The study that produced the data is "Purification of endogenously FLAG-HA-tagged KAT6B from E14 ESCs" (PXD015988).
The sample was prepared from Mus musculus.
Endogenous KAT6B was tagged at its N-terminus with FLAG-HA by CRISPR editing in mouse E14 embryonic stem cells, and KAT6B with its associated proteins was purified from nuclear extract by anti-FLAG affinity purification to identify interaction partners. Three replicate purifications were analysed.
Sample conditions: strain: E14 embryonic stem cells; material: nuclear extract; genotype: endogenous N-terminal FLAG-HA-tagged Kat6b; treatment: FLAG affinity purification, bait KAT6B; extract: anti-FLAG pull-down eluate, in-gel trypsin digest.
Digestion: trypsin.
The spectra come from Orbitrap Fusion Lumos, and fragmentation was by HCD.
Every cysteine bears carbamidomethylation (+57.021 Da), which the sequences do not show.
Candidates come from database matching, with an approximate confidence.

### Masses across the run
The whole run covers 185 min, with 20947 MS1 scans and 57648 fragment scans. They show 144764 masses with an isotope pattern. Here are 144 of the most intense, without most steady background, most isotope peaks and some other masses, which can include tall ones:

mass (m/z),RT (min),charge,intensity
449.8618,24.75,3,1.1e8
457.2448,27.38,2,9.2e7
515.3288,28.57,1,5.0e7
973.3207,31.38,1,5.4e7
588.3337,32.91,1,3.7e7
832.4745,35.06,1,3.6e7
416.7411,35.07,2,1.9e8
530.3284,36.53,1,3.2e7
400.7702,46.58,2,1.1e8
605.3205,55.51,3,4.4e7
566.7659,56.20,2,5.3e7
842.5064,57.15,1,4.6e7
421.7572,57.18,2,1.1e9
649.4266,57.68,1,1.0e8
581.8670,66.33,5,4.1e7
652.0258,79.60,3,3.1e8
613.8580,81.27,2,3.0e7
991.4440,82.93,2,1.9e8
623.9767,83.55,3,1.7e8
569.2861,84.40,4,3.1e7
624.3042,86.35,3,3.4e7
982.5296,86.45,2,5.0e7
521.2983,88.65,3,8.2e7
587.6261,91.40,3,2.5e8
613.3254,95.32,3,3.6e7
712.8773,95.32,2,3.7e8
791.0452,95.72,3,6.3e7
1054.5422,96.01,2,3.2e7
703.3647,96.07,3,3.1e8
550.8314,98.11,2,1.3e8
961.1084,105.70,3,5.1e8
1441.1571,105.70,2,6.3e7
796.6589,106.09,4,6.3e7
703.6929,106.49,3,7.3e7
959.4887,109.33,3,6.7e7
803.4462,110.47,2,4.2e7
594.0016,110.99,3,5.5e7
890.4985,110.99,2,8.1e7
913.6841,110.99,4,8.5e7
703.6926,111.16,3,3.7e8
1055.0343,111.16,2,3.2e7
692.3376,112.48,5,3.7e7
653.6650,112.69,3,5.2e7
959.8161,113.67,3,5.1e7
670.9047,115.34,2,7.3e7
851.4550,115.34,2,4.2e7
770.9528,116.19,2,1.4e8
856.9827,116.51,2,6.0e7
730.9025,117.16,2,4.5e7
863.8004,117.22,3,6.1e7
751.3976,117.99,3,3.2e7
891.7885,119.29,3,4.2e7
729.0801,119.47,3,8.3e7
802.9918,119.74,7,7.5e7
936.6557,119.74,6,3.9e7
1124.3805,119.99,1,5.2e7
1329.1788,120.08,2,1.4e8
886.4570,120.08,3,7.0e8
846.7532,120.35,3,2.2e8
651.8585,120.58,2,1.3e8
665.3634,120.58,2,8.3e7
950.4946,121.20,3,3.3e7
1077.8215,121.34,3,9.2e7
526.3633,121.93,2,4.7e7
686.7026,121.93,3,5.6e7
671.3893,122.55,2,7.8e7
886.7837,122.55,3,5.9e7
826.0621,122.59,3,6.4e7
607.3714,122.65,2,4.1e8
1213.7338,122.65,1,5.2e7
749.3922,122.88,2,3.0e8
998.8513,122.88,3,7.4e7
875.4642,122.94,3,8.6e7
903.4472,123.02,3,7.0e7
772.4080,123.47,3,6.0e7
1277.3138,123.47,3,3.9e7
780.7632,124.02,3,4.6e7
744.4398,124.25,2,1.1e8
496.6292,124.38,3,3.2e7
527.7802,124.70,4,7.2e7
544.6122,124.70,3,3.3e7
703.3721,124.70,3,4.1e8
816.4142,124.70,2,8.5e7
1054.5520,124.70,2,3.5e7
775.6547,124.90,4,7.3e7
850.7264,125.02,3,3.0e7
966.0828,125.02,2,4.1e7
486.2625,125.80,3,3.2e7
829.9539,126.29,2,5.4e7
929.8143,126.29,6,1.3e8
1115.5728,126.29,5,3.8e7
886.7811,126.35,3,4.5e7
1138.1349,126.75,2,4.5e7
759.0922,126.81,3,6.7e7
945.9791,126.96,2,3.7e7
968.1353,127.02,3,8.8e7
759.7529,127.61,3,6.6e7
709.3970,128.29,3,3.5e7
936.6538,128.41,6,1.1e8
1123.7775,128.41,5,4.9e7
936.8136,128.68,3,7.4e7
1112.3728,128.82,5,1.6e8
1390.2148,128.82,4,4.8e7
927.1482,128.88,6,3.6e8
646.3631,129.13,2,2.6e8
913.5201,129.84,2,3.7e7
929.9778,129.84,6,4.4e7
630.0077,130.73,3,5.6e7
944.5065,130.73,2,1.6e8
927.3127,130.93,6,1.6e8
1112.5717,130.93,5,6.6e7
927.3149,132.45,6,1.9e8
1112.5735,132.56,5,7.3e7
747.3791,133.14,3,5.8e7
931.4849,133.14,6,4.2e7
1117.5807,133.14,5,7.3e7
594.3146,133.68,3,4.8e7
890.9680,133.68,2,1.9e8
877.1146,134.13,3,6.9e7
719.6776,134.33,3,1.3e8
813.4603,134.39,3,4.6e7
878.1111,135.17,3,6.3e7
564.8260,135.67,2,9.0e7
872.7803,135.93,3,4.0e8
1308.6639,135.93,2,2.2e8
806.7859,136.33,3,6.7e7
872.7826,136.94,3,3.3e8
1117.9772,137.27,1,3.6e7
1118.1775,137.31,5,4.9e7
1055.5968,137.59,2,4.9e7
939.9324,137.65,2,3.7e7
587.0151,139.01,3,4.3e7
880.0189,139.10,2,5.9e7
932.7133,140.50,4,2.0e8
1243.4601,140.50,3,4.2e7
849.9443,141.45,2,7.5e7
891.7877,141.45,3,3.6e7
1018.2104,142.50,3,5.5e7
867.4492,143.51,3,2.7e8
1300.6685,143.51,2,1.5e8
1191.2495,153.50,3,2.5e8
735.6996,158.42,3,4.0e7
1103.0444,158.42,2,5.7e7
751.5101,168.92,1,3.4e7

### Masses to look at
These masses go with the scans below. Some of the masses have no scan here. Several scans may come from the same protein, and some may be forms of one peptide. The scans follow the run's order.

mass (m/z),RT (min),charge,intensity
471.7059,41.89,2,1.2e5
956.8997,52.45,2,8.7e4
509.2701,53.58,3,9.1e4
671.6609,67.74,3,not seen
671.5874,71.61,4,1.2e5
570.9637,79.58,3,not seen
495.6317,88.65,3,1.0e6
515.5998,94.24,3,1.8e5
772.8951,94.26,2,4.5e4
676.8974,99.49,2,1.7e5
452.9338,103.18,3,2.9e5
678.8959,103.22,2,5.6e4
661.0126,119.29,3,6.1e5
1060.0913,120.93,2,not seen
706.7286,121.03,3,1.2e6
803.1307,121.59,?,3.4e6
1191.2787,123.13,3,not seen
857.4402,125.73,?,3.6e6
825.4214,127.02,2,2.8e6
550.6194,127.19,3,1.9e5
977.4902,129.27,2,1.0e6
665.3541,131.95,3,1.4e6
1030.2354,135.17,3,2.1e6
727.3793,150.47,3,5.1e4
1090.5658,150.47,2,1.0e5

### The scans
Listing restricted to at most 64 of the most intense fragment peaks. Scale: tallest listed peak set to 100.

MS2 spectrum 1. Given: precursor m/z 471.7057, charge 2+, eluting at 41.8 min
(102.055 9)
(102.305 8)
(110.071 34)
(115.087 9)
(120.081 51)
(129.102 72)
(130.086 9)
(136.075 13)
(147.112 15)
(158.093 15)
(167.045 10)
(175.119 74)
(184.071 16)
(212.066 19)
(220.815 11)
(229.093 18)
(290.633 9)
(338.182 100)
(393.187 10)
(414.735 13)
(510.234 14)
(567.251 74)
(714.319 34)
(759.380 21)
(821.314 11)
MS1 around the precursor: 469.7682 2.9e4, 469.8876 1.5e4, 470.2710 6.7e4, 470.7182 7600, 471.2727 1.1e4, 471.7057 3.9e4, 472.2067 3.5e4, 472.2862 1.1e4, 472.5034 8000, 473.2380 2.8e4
Sequences that fit:
1. NNFGGDYR (very high, 99%)
Ions assigned: {"175.119": "y1 +R", "338.182": "y2 +Y", "510.234": "y4 +GD", "567.251": "y5 +G", "714.319": "y6 +F", "229.093": "b2 +NN", "158.093": "y1-NH3", "212.066": "b2-NH3", "120.081": "immonium F", "136.075": "immonium Y"}

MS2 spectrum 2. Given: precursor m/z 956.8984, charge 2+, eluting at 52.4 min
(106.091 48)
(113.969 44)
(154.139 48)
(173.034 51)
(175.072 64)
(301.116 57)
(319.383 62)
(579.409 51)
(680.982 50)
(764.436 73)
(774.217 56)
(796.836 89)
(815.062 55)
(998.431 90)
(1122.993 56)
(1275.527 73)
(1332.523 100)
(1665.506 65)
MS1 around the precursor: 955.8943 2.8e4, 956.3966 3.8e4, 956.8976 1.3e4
Sequences that fit: none found

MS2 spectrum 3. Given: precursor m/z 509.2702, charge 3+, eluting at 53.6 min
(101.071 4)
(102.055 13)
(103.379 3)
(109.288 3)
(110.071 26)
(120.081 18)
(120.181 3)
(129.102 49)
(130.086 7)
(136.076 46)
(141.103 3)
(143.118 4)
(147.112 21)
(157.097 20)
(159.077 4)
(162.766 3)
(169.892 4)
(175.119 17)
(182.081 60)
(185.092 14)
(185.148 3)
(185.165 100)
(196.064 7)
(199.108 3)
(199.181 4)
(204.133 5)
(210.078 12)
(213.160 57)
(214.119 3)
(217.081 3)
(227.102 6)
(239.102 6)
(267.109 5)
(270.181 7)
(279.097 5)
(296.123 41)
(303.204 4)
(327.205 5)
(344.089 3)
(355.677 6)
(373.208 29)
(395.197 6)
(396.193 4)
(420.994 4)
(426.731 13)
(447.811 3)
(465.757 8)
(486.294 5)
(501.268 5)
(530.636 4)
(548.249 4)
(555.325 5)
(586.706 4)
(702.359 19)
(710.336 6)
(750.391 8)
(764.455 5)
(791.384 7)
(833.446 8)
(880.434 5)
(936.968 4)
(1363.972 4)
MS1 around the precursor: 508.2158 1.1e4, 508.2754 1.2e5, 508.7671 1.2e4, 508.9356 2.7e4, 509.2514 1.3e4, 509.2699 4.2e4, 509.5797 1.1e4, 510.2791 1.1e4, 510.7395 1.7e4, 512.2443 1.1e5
Sequences that fit:
1. KHELSDISELPEK as its M+1 isotope (very high, 99%)
Ions assigned: {"147.112": "y1 +K", "373.208": "y3 +PE", "486.294": "y4 +L", "702.359": "y6 +SE", "395.197": "b3 +KHE", "710.336": "b6 +LSD", "355.677": "b6++", "129.102": "y1-H2O", "130.086": "y1-NH3", "102.055": "immonium E", "110.071": "immonium H"}

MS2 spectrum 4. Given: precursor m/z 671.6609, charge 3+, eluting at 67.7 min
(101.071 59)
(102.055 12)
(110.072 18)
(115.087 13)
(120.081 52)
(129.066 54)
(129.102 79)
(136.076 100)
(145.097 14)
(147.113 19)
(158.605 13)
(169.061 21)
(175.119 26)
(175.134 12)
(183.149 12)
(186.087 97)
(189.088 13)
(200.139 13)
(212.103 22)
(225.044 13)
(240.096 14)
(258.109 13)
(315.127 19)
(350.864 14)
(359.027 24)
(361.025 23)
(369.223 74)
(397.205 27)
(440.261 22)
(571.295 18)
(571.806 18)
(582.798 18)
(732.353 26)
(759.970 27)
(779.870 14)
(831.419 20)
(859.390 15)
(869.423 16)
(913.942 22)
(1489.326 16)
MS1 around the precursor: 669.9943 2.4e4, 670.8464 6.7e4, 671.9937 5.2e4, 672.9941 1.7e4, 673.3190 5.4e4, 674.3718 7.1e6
Sequences that fit:
1. GQEIEQYHSCVQLAPPR as its M+1 isotope (high, 90%)
Ions assigned: {"175.119": "y1 +R", "369.223": "y3 +PP", "440.261": "y4 +A", "582.798": "y10++", "913.942": "y15++", "186.087": "b2 +GQ", "315.127": "b3 +E", "169.061": "b2-NH3", "101.071": "immonium Q", "102.055": "immonium E", "110.072": "immonium H", "136.076": "immonium Y"}

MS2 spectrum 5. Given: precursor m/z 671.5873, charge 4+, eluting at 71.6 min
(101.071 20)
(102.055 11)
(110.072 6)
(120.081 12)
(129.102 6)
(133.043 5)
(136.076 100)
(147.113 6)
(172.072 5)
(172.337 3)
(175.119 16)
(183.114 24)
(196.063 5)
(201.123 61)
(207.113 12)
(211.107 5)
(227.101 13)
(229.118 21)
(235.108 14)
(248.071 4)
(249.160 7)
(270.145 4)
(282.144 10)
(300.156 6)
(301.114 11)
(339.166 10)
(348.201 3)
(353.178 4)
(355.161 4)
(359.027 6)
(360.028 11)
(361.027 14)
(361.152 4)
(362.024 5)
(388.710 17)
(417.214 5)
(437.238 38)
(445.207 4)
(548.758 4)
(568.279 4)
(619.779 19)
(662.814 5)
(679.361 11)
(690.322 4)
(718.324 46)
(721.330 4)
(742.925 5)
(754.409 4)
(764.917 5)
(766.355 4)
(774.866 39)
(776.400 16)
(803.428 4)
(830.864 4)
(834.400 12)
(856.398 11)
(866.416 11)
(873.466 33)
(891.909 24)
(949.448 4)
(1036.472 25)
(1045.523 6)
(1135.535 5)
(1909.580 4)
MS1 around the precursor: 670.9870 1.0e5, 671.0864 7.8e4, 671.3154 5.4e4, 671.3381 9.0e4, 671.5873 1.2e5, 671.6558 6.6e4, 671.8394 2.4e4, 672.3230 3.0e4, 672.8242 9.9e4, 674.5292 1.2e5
Sequences that fit:
1. EVQPLHVVCPEQYTQPPPAQAHR as its M+2 isotope (high, 90%)
Ions assigned: {"175.119": "y1 +R", "679.361": "y6", "388.710": "y7++ +P", "873.466": "y8 +P", "437.238": "y8++", "229.118": "b2 +EV", "803.428": "b7", "211.107": "b2-H2O", "339.166": "b3-H2O", "1045.523": "b9-NH3", "102.055": "a1", "201.123": "a2", "227.101": "int PE", "348.201": "int PLH", "355.161": "int PEQ", "101.071": "immonium Q", "110.072": "immonium H", "133.043": "immonium C(cam)", "136.076": "immonium Y"}

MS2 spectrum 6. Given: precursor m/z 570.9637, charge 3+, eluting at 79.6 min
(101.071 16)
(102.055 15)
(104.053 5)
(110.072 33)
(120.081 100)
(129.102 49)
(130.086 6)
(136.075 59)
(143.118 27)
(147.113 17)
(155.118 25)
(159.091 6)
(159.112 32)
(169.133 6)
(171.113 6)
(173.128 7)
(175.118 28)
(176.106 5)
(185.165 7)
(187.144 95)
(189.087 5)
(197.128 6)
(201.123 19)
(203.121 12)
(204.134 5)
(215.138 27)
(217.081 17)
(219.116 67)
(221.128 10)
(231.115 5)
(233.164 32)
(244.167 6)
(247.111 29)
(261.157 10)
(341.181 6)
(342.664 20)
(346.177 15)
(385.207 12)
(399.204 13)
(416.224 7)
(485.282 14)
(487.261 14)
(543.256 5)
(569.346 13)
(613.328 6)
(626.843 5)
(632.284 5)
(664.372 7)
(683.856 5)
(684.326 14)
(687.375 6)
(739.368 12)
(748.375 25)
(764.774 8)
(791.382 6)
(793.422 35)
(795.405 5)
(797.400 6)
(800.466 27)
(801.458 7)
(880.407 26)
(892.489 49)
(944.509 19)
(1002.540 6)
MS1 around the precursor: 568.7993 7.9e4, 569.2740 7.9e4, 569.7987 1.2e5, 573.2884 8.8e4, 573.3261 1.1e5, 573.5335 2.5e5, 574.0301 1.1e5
Sequences that fit:
1. TLEDLGHGSLSLASGPR as its M+1 isotope (very high, 99%)
Ions assigned: {"175.118": "y1 +R", "416.224": "y4 +SGP", "487.261": "y5 +A", "687.375": "y7 +SL", "800.466": "y8 +L", "944.509": "y10 +GS", "683.856": "y14++", "748.375": "y15++ +E", "215.138": "b2 +TL", "739.368": "y15-H2O++", "197.128": "b2-H2O", "187.144": "a2", "102.055": "immonium E", "110.072": "immonium H"}

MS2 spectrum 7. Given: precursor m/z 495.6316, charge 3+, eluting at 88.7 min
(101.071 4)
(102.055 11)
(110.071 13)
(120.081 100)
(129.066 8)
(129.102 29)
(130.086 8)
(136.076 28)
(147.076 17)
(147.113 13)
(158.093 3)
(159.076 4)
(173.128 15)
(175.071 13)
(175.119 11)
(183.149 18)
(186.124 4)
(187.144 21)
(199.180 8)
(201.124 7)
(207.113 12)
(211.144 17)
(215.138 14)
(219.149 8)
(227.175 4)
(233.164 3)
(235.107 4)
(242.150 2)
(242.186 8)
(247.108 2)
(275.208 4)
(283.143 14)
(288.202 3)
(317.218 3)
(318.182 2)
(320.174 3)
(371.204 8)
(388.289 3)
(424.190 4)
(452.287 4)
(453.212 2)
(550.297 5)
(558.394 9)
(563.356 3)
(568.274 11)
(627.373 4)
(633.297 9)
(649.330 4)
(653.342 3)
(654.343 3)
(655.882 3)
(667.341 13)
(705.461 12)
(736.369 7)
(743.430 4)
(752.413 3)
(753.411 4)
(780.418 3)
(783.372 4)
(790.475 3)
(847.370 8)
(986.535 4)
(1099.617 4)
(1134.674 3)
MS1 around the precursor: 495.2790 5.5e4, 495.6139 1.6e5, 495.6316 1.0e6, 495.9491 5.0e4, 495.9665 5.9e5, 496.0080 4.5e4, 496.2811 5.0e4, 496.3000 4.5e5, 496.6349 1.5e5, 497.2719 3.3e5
Sequences that fit:
1. TIHTDVLFGLLKK (very high, 99%)
Ions assigned: {"147.113": "y1 +K", "275.208": "y2 +K", "388.289": "y3 +L", "558.394": "y5 +GL", "705.461": "y6 +F", "215.138": "b2 +TI", "568.274": "b5 +HTD", "667.341": "b6 +V", "780.418": "b7 +L", "129.102": "y1-H2O", "130.086": "y1-NH3", "627.373": "y11-NH3++", "649.330": "b6-H2O", "187.144": "a2", "318.182": "int LFG", "110.071": "immonium H", "120.081": "immonium F"}

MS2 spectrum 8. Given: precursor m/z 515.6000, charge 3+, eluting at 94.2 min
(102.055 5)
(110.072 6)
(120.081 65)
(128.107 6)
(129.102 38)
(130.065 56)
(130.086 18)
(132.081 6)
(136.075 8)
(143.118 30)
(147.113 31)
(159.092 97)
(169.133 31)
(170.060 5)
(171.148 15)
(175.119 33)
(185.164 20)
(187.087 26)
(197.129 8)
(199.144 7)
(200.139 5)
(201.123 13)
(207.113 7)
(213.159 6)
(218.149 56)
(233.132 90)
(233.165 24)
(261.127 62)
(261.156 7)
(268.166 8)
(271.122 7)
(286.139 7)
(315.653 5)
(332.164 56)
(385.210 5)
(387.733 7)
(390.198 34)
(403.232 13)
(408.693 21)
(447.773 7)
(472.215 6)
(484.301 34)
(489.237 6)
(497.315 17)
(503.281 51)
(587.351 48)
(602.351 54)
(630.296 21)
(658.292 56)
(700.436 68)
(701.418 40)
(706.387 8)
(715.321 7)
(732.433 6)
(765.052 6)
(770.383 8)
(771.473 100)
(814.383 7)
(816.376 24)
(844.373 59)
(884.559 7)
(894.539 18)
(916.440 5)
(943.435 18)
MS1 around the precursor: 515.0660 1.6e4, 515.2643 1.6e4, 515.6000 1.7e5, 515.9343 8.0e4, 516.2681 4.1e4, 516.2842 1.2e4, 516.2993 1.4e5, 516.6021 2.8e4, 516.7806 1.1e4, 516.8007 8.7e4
Sequences that fit:
1. REEGWWVVIGDAK (very high, 99%)
Ions assigned: {"147.113": "y1 +K", "218.149": "y2 +A", "390.198": "y4 +GD", "503.281": "y5 +I", "602.351": "y6 +V", "701.418": "y7 +V", "472.215": "b4", "658.292": "b5 +W", "844.373": "b6 +W", "943.435": "b7 +V", "129.102": "y1-H2O", "130.086": "y1-NH3", "200.139": "y2-H2O", "201.123": "y2-NH3", "187.087": "y4-NH3++", "630.296": "a5", "816.376": "a6", "286.139": "int IGD", "385.210": "int VIGD", "102.055": "immonium E", "159.092": "immonium W"}

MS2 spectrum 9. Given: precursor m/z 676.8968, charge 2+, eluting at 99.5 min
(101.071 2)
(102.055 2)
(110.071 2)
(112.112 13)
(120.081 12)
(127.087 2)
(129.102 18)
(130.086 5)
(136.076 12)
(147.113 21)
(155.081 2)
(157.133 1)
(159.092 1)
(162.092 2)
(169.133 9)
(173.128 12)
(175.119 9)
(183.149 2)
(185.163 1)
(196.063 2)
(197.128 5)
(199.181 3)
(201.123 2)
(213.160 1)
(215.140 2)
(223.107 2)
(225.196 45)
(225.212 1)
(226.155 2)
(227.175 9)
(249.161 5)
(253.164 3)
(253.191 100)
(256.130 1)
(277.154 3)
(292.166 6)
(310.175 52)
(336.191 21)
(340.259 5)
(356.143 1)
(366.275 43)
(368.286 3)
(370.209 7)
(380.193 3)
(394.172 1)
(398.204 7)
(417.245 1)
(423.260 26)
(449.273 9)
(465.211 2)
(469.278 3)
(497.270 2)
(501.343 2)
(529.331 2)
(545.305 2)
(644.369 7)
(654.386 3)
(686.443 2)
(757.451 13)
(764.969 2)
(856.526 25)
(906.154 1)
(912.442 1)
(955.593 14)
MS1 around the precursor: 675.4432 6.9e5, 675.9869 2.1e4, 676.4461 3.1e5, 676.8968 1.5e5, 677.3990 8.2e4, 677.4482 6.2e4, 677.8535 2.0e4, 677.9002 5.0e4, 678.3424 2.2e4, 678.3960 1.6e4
Sequences that fit:
1. SGGPVVVLVQLER (high, 90%)
Ions assigned: {"175.119": "y1 +R", "417.245": "y3 +LE", "545.305": "y4 +Q", "644.369": "y5 +V", "757.451": "y6 +L", "856.526": "y7 +V", "955.593": "y8 +V", "398.204": "b5", "497.270": "b6 +V", "380.193": "b5-H2O", "370.209": "a5", "469.278": "a6", "101.071": "immonium Q", "102.055": "immonium E"}

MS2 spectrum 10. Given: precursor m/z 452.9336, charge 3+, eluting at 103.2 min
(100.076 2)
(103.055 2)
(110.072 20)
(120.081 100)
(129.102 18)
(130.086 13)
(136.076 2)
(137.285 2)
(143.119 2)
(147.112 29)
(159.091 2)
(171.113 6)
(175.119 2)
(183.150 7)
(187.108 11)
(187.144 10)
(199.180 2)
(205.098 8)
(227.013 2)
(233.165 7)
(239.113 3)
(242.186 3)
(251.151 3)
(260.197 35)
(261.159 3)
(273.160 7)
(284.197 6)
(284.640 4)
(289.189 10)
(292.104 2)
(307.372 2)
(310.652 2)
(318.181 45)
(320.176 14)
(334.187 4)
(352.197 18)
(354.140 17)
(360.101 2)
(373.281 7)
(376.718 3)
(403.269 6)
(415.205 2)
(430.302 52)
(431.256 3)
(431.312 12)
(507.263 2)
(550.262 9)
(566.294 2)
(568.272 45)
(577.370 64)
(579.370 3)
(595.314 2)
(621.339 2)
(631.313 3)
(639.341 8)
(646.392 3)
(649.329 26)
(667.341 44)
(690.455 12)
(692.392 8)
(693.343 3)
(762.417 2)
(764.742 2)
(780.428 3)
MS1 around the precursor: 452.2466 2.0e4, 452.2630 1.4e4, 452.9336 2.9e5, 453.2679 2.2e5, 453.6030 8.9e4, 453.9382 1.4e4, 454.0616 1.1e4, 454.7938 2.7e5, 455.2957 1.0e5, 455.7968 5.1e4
Relative to scan 7, the neutral mass is about 128.09 Da lighter. Shared peaks include that scan's b5, b6, b7 and y1. Moved by the same mass: scan 7's y3 to 260.197 (y2 here), y5 to 430.302 (y4 here), y6 to 577.370 (y5 here).
Sequences that fit:
1. TIHTDVLFGLLK (very high, 99%)
Ions assigned: {"147.112": "y1 +K", "260.197": "y2 +L", "373.281": "y3 +L", "187.144": "y3++", "430.302": "y4 +G", "577.370": "y5 +F", "289.189": "y5++", "690.455": "y6 +L", "352.197": "b3 +TIH", "568.272": "b5 +TD", "284.640": "b5++", "667.341": "b6 +V", "780.428": "b7 +L", "129.102": "y1-H2O", "130.086": "y1-NH3", "242.186": "y2-H2O", "334.187": "b3-H2O", "550.262": "b5-H2O", "649.329": "b6-H2O", "762.417": "b7-H2O", "639.341": "a6", "143.119": "int GL-CO", "171.113": "int GL", "205.098": "int FG", "233.165": "int LF-CO", "239.113": "int HT", "251.151": "int IH", "261.159": "int LF", "284.197": "int GLL", "318.181": "int LFG", "354.140": "int HTD", "110.072": "immonium H", "120.081": "immonium F"}

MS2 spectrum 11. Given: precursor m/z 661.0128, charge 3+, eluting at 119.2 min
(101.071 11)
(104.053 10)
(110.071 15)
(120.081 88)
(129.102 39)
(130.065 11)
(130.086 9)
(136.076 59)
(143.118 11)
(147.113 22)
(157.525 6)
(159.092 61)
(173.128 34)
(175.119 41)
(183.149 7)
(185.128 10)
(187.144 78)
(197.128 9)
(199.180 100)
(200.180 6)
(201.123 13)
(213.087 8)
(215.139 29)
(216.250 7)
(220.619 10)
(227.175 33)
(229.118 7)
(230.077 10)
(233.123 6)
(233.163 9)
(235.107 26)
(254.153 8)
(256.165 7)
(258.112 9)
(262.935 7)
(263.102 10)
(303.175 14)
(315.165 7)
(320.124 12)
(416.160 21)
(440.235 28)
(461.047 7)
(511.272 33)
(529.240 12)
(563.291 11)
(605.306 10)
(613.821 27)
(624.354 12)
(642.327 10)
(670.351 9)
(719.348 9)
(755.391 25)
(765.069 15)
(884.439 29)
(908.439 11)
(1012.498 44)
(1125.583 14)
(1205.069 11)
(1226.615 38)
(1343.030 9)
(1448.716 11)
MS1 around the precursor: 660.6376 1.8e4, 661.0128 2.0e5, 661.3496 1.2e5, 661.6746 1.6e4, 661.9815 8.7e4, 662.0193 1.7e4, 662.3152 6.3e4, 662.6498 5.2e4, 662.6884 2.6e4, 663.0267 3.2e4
Sequences that fit:
1. ILDNWITIQEMLAHGAR (very high, 99%)
Ions assigned: {"175.119": "y1 +R", "303.175": "y3 +GA", "440.235": "y4 +H", "220.619": "y4++", "511.272": "y5 +A", "624.354": "y6 +L", "755.391": "y7 +M", "884.439": "y8 +E", "1012.498": "y9 +Q", "1125.583": "y10 +I", "563.291": "y10++", "1226.615": "y11 +T", "613.821": "y11++", "670.351": "y12++ +I", "227.175": "b2 +IL", "642.327": "b5 +DNW", "605.306": "y11-NH3++", "199.180": "a2", "185.128": "int LA", "187.144": "int IT-CO", "197.128": "int IT-H2O", "201.123": "int LD-CO", "215.139": "int IT", "229.118": "int LD", "230.077": "int DN", "529.240": "int LDNW", "101.071": "immonium Q", "104.053": "immonium M", "110.071": "immonium H", "159.092": "immonium W"}

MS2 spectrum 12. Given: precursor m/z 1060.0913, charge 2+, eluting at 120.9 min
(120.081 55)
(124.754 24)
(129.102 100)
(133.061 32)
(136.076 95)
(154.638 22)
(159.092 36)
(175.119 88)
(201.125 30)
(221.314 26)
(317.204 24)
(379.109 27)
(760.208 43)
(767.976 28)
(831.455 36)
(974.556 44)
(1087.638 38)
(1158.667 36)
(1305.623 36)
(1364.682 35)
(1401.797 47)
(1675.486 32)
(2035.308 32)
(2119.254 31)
Sequences that fit:
1. KFEAEILEAISSNSVVIIR as its M+1 isotope (high, 90%)
Ions assigned: {"175.119": "y1 +R", "974.556": "y9", "1087.638": "y10 +I", "1158.667": "y11 +A", "831.455": "b7", "120.081": "immonium F"}

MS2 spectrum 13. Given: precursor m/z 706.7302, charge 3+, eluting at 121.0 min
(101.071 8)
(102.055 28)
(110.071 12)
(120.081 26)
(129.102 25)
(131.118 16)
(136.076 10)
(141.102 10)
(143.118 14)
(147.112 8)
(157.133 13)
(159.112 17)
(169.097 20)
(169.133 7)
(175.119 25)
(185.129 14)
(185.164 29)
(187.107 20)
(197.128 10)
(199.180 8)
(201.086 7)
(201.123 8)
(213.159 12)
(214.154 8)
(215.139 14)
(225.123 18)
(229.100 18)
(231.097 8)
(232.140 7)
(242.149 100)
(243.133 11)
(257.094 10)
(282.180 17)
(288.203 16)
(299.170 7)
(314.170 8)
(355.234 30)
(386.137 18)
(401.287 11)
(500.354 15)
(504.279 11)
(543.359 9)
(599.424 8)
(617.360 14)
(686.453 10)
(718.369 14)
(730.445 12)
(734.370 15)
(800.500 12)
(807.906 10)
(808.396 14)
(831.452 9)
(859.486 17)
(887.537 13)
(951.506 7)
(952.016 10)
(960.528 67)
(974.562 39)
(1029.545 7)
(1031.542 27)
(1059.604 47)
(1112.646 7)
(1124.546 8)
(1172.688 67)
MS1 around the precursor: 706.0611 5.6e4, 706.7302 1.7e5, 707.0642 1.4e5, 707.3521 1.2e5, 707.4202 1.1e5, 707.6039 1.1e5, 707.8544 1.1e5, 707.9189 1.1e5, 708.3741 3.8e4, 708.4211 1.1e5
Sequences that fit:
1. KFEAEILEAISSNSVVIIR (very high, 99%)
Ions assigned: {"175.119": "y1 +R", "288.203": "y2 +I", "401.287": "y3 +I", "500.354": "y4 +V", "599.424": "y5 +V", "686.453": "y6 +S", "800.500": "y7 +N", "887.537": "y8 +S", "974.562": "y9 +S", "718.369": "b6", "831.452": "b7 +L", "1031.542": "b9 +EA", "314.170": "int AEI", "102.055": "immonium E", "120.081": "immonium F"}
Likely interfering peptide: IQIVTEIISEIR (2+), giving b2 242.149, b3 355.234, y4 504.279, y5 617.360, y6 730.445, y7 859.486, y9 1059.604, y10 1172.688

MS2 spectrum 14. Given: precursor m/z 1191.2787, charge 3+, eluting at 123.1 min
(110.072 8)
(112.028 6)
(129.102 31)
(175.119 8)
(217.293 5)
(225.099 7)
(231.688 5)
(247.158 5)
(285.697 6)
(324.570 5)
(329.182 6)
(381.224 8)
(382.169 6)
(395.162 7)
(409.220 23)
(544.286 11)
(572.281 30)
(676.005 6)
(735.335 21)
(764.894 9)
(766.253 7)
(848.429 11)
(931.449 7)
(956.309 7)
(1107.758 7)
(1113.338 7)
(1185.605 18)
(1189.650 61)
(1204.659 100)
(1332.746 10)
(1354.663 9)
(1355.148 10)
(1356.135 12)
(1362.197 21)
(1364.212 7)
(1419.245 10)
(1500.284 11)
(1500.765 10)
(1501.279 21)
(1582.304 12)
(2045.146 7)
Sequences that fit:
1. IASHYYITNDTVQTYN(+0.98)QLLKPTLSEIELFR (very low, 15%)
2. IASHYYITNDTVQTYNQ(+0.98)LLKPTLSEIELFR (very low, 15%)
3. IASHYYITN(+0.98)DTVQTYNQLLKPTLSEIELFR (very low, 15%)
4. IASHYYITNDTVQ(+0.98)TYNQLLKPTLSEIELFR (very low, 10%)
Localization is not certain.
Ions assigned (top candidate): {"175.119": "y1 +R", "1204.659": "y10", "1332.746": "y11 +K", "1419.245": "y24++", "1500.765": "y25++ +Y", "1582.304": "y26++ +Y", "409.220": "b4", "572.281": "b5 +Y", "735.335": "b6 +Y", "848.429": "b7 +I", "381.224": "a4", "544.286": "a5", "1185.605": "prec-NH3+++", "225.099": "int SH", "329.182": "int ITN", "110.072": "immonium H", "1501.279": "y25++ M+1"}

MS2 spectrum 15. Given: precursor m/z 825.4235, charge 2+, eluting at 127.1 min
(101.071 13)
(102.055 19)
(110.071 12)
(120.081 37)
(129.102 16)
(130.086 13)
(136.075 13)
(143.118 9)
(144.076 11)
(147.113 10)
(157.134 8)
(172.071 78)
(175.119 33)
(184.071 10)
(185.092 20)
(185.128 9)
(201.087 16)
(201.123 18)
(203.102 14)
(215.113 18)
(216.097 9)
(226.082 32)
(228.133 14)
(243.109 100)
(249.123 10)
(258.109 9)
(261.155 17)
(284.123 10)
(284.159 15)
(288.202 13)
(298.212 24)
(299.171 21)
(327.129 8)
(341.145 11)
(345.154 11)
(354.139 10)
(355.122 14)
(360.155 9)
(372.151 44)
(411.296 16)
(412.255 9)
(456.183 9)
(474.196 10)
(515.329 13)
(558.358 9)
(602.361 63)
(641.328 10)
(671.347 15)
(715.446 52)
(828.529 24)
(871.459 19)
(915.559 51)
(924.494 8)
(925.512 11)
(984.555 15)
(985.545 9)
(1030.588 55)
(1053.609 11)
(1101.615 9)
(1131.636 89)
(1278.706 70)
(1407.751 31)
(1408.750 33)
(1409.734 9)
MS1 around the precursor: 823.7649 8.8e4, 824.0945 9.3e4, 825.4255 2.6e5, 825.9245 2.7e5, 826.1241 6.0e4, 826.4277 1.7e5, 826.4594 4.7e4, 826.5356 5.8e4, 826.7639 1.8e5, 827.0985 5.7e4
Sequences that fit:
1. NGAEFTDSLISNLLR (very high, 99%)
Ions assigned: {"175.119": "y1 +R", "288.202": "y2 +L", "515.329": "y4 +NL", "602.361": "y5 +S", "715.446": "y6 +I", "828.529": "y7 +L", "915.559": "y8 +S", "1030.588": "y9 +D", "1131.636": "y10 +T", "1278.706": "y11 +F", "1407.751": "y12 +E", "172.071": "b2 +NG", "243.109": "b3 +A", "372.151": "b4 +E", "226.082": "b3-NH3", "354.139": "b4-H2O", "355.122": "b4-NH3", "144.076": "a2", "215.113": "a3", "201.087": "int AE", "201.123": "int SL", "228.133": "int NL", "249.123": "int FT", "258.109": "int GAE", "102.055": "immonium E", "120.081": "immonium F", "1408.750": "y12 M+1"}

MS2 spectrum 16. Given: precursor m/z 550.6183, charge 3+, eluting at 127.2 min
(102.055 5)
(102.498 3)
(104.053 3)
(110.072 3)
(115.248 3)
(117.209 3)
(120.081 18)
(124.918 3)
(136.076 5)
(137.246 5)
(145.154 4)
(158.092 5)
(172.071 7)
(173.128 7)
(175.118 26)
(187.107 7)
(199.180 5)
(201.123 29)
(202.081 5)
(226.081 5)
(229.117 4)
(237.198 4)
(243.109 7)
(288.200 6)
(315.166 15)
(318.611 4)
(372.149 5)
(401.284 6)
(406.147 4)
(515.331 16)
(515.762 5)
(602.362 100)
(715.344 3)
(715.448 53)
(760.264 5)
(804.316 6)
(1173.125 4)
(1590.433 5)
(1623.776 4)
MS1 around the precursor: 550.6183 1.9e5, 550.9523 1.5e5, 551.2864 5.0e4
Same neutral mass as scan 15, in a different charge state and at about the same time. The peaks in common include scan 15's b2, b3, b4, y1, y2, y4, y5 and y6.
Sequences that fit:
1. NGAEFTDSLISNLLR (very high, 99%)
Ions assigned: {"175.118": "y1 +R", "288.200": "y2 +L", "401.284": "y3 +L", "515.331": "y4 +N", "602.362": "y5 +S", "715.448": "y6 +I", "172.071": "b2 +NG", "243.109": "b3 +A", "372.149": "b4 +E", "158.092": "y1-NH3", "226.081": "b3-NH3", "804.316": "b8-H2O", "173.128": "int SL-CO", "201.123": "int SL", "202.081": "int SN", "315.166": "int ISN", "102.055": "immonium E", "120.081": "immonium F"}

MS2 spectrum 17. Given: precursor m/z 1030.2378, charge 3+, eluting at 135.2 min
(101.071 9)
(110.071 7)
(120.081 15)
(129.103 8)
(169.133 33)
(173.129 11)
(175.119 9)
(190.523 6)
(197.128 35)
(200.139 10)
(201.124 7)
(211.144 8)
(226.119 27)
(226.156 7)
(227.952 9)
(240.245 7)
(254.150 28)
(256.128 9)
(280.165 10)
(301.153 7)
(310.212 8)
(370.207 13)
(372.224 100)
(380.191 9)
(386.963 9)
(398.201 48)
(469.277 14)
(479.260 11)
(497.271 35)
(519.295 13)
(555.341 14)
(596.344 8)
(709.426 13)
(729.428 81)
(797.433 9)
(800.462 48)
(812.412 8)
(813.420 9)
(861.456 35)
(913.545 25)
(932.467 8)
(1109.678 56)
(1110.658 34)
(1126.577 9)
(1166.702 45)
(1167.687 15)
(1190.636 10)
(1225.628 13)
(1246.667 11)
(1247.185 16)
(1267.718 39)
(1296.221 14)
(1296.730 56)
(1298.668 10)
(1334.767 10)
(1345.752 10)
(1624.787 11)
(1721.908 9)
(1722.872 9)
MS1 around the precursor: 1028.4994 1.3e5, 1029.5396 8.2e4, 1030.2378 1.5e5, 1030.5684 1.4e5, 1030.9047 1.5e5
Sequences that fit:
1. SGGPVVVLVQLEREEEVTGPVIAPLFPQK as its M+1 isotope (moderate, 80%)
Ions assigned: {"372.224": "y3 +PQK", "519.295": "y4 +F", "729.428": "y6 +PL", "800.462": "y7 +A", "913.545": "y8 +I", "1109.678": "y10 +PV", "555.341": "y10++", "1166.702": "y11 +G", "1267.718": "y12 +T", "1296.221": "y23++", "1345.752": "y24++ +V", "398.201": "b5", "497.271": "b6 +V", "596.344": "b7 +V", "709.426": "b8 +L", "1334.767": "b13", "1721.908": "b16 +EEE", "861.456": "b16++", "129.103": "y1-H2O", "380.191": "b5-H2O", "479.260": "b6-H2O", "370.207": "a5", "469.277": "a6", "169.133": "int PV-CO", "173.129": "int VT-CO", "197.128": "int PV", "201.124": "int VT", "211.144": "int PL", "226.119": "int PQ", "254.150": "int GPV", "256.128": "int TGP", "310.212": "int PVI", "101.071": "immonium Q", "120.081": "immonium F", "1296.730": "y23++ M+1"}

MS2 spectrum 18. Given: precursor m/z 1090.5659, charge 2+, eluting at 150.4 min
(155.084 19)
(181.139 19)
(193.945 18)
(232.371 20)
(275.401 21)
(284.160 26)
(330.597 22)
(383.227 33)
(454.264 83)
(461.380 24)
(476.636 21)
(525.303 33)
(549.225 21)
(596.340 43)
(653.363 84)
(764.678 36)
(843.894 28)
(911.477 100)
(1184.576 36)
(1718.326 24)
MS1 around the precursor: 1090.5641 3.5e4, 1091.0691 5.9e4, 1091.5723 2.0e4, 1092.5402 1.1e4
Sequences that fit:
1. (+42.01)-AVAVAAAGVLMGSEPGPAEELAK (high, 90%)
Ions assigned: {"911.477": "y9", "1184.576": "y12 +GSE", "284.160": "b3 +(+42.01)-AVA", "383.227": "b4 +V", "454.264": "b5 +A", "525.303": "b6 +A", "596.340": "b7 +A", "653.363": "b8 +G"}

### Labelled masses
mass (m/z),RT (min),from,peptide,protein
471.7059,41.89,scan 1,NNFGGDYR,Dhx9
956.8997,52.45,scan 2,not assigned,-
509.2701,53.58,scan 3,KHELSDISELPEK as its M+1 isotope,Pdzd4
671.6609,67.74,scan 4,GQEIEQYHSCVQLAPPR as its M+1 isotope,Pdzd4
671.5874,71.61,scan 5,EVQPLHVVCPEQYTQPPPAQAHR as its M+2 isotope,Ints9
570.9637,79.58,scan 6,TLEDLGHGSLSLASGPR as its M+1 isotope,Pdzd4
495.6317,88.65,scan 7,TIHTDVLFGLLKK,Dhx8
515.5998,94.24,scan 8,REEGWWVVIGDAK,Snrnp200
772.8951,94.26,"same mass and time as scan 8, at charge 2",REEGWWVVIGDAK,Snrnp200
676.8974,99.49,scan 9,SGGPVVVLVQLER,Snrnp200
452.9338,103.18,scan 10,TIHTDVLFGLLK,Dhx8
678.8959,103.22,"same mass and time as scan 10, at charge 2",TIHTDVLFGLLK,Dhx8
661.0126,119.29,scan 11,ILDNWITIQEMLAHGAR,Pdzd4
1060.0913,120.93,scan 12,KFEAEILEAISSNSVVIIR as its M+1 isotope,Dhx9
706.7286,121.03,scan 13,KFEAEILEAISSNSVVIIR,Dhx9
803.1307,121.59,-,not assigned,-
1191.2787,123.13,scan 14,IASHYYITNDTVQTYN(+0.98)QLLKPTLSEIELFR (only a guess),"Snrnp200, if the peptide is right"
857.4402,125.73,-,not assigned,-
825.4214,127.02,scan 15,NGAEFTDSLISNLLR,Dhx8
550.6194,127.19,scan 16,NGAEFTDSLISNLLR,Dhx8
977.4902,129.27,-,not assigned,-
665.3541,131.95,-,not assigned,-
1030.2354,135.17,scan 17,SGGPVVVLVQLEREEEVTGPVIAPLFPQK as its M+1 isotope (uncertain),"Snrnp200, if the peptide is right"
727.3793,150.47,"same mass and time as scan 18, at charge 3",(+42.01)-AVAVAAAGVLMGSEPGPAEELAK,Dhx8
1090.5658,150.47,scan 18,(+42.01)-AVAVAAAGVLMGSEPGPAEELAK,Dhx8

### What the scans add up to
- Scans 1, 12 and 13: 2 peptides of ATP-dependent RNA helicase A (Dhx9, O70133). These scans cover residues 394-412 and 1332-1339 of its 1380 residues.
- Scans 3, 4, 6 and 11: 4 peptides of PDZ domain-containing protein 4 (Pdzd4, Q9QY39). These scans cover residues 455-467, 578-611 and 739-755 of its 772 residues.
- Scans 7, 10, 15, 16 and 18: 4 peptides of ATP-dependent RNA helicase DHX8 (Dhx8, A2A4P0). These scans cover residues 2-24, 73-87 and 715-727 of its 1244 residues.
- Scans 8 and 9: 2 peptides of U5 small nuclear ribonucleoprotein 200 kDa helicase (Snrnp200, Q6P4T2). These scans cover residues 2031-2043 and 2060-2072 of its 2136 residues. Scans 14 and 17 may belong here too.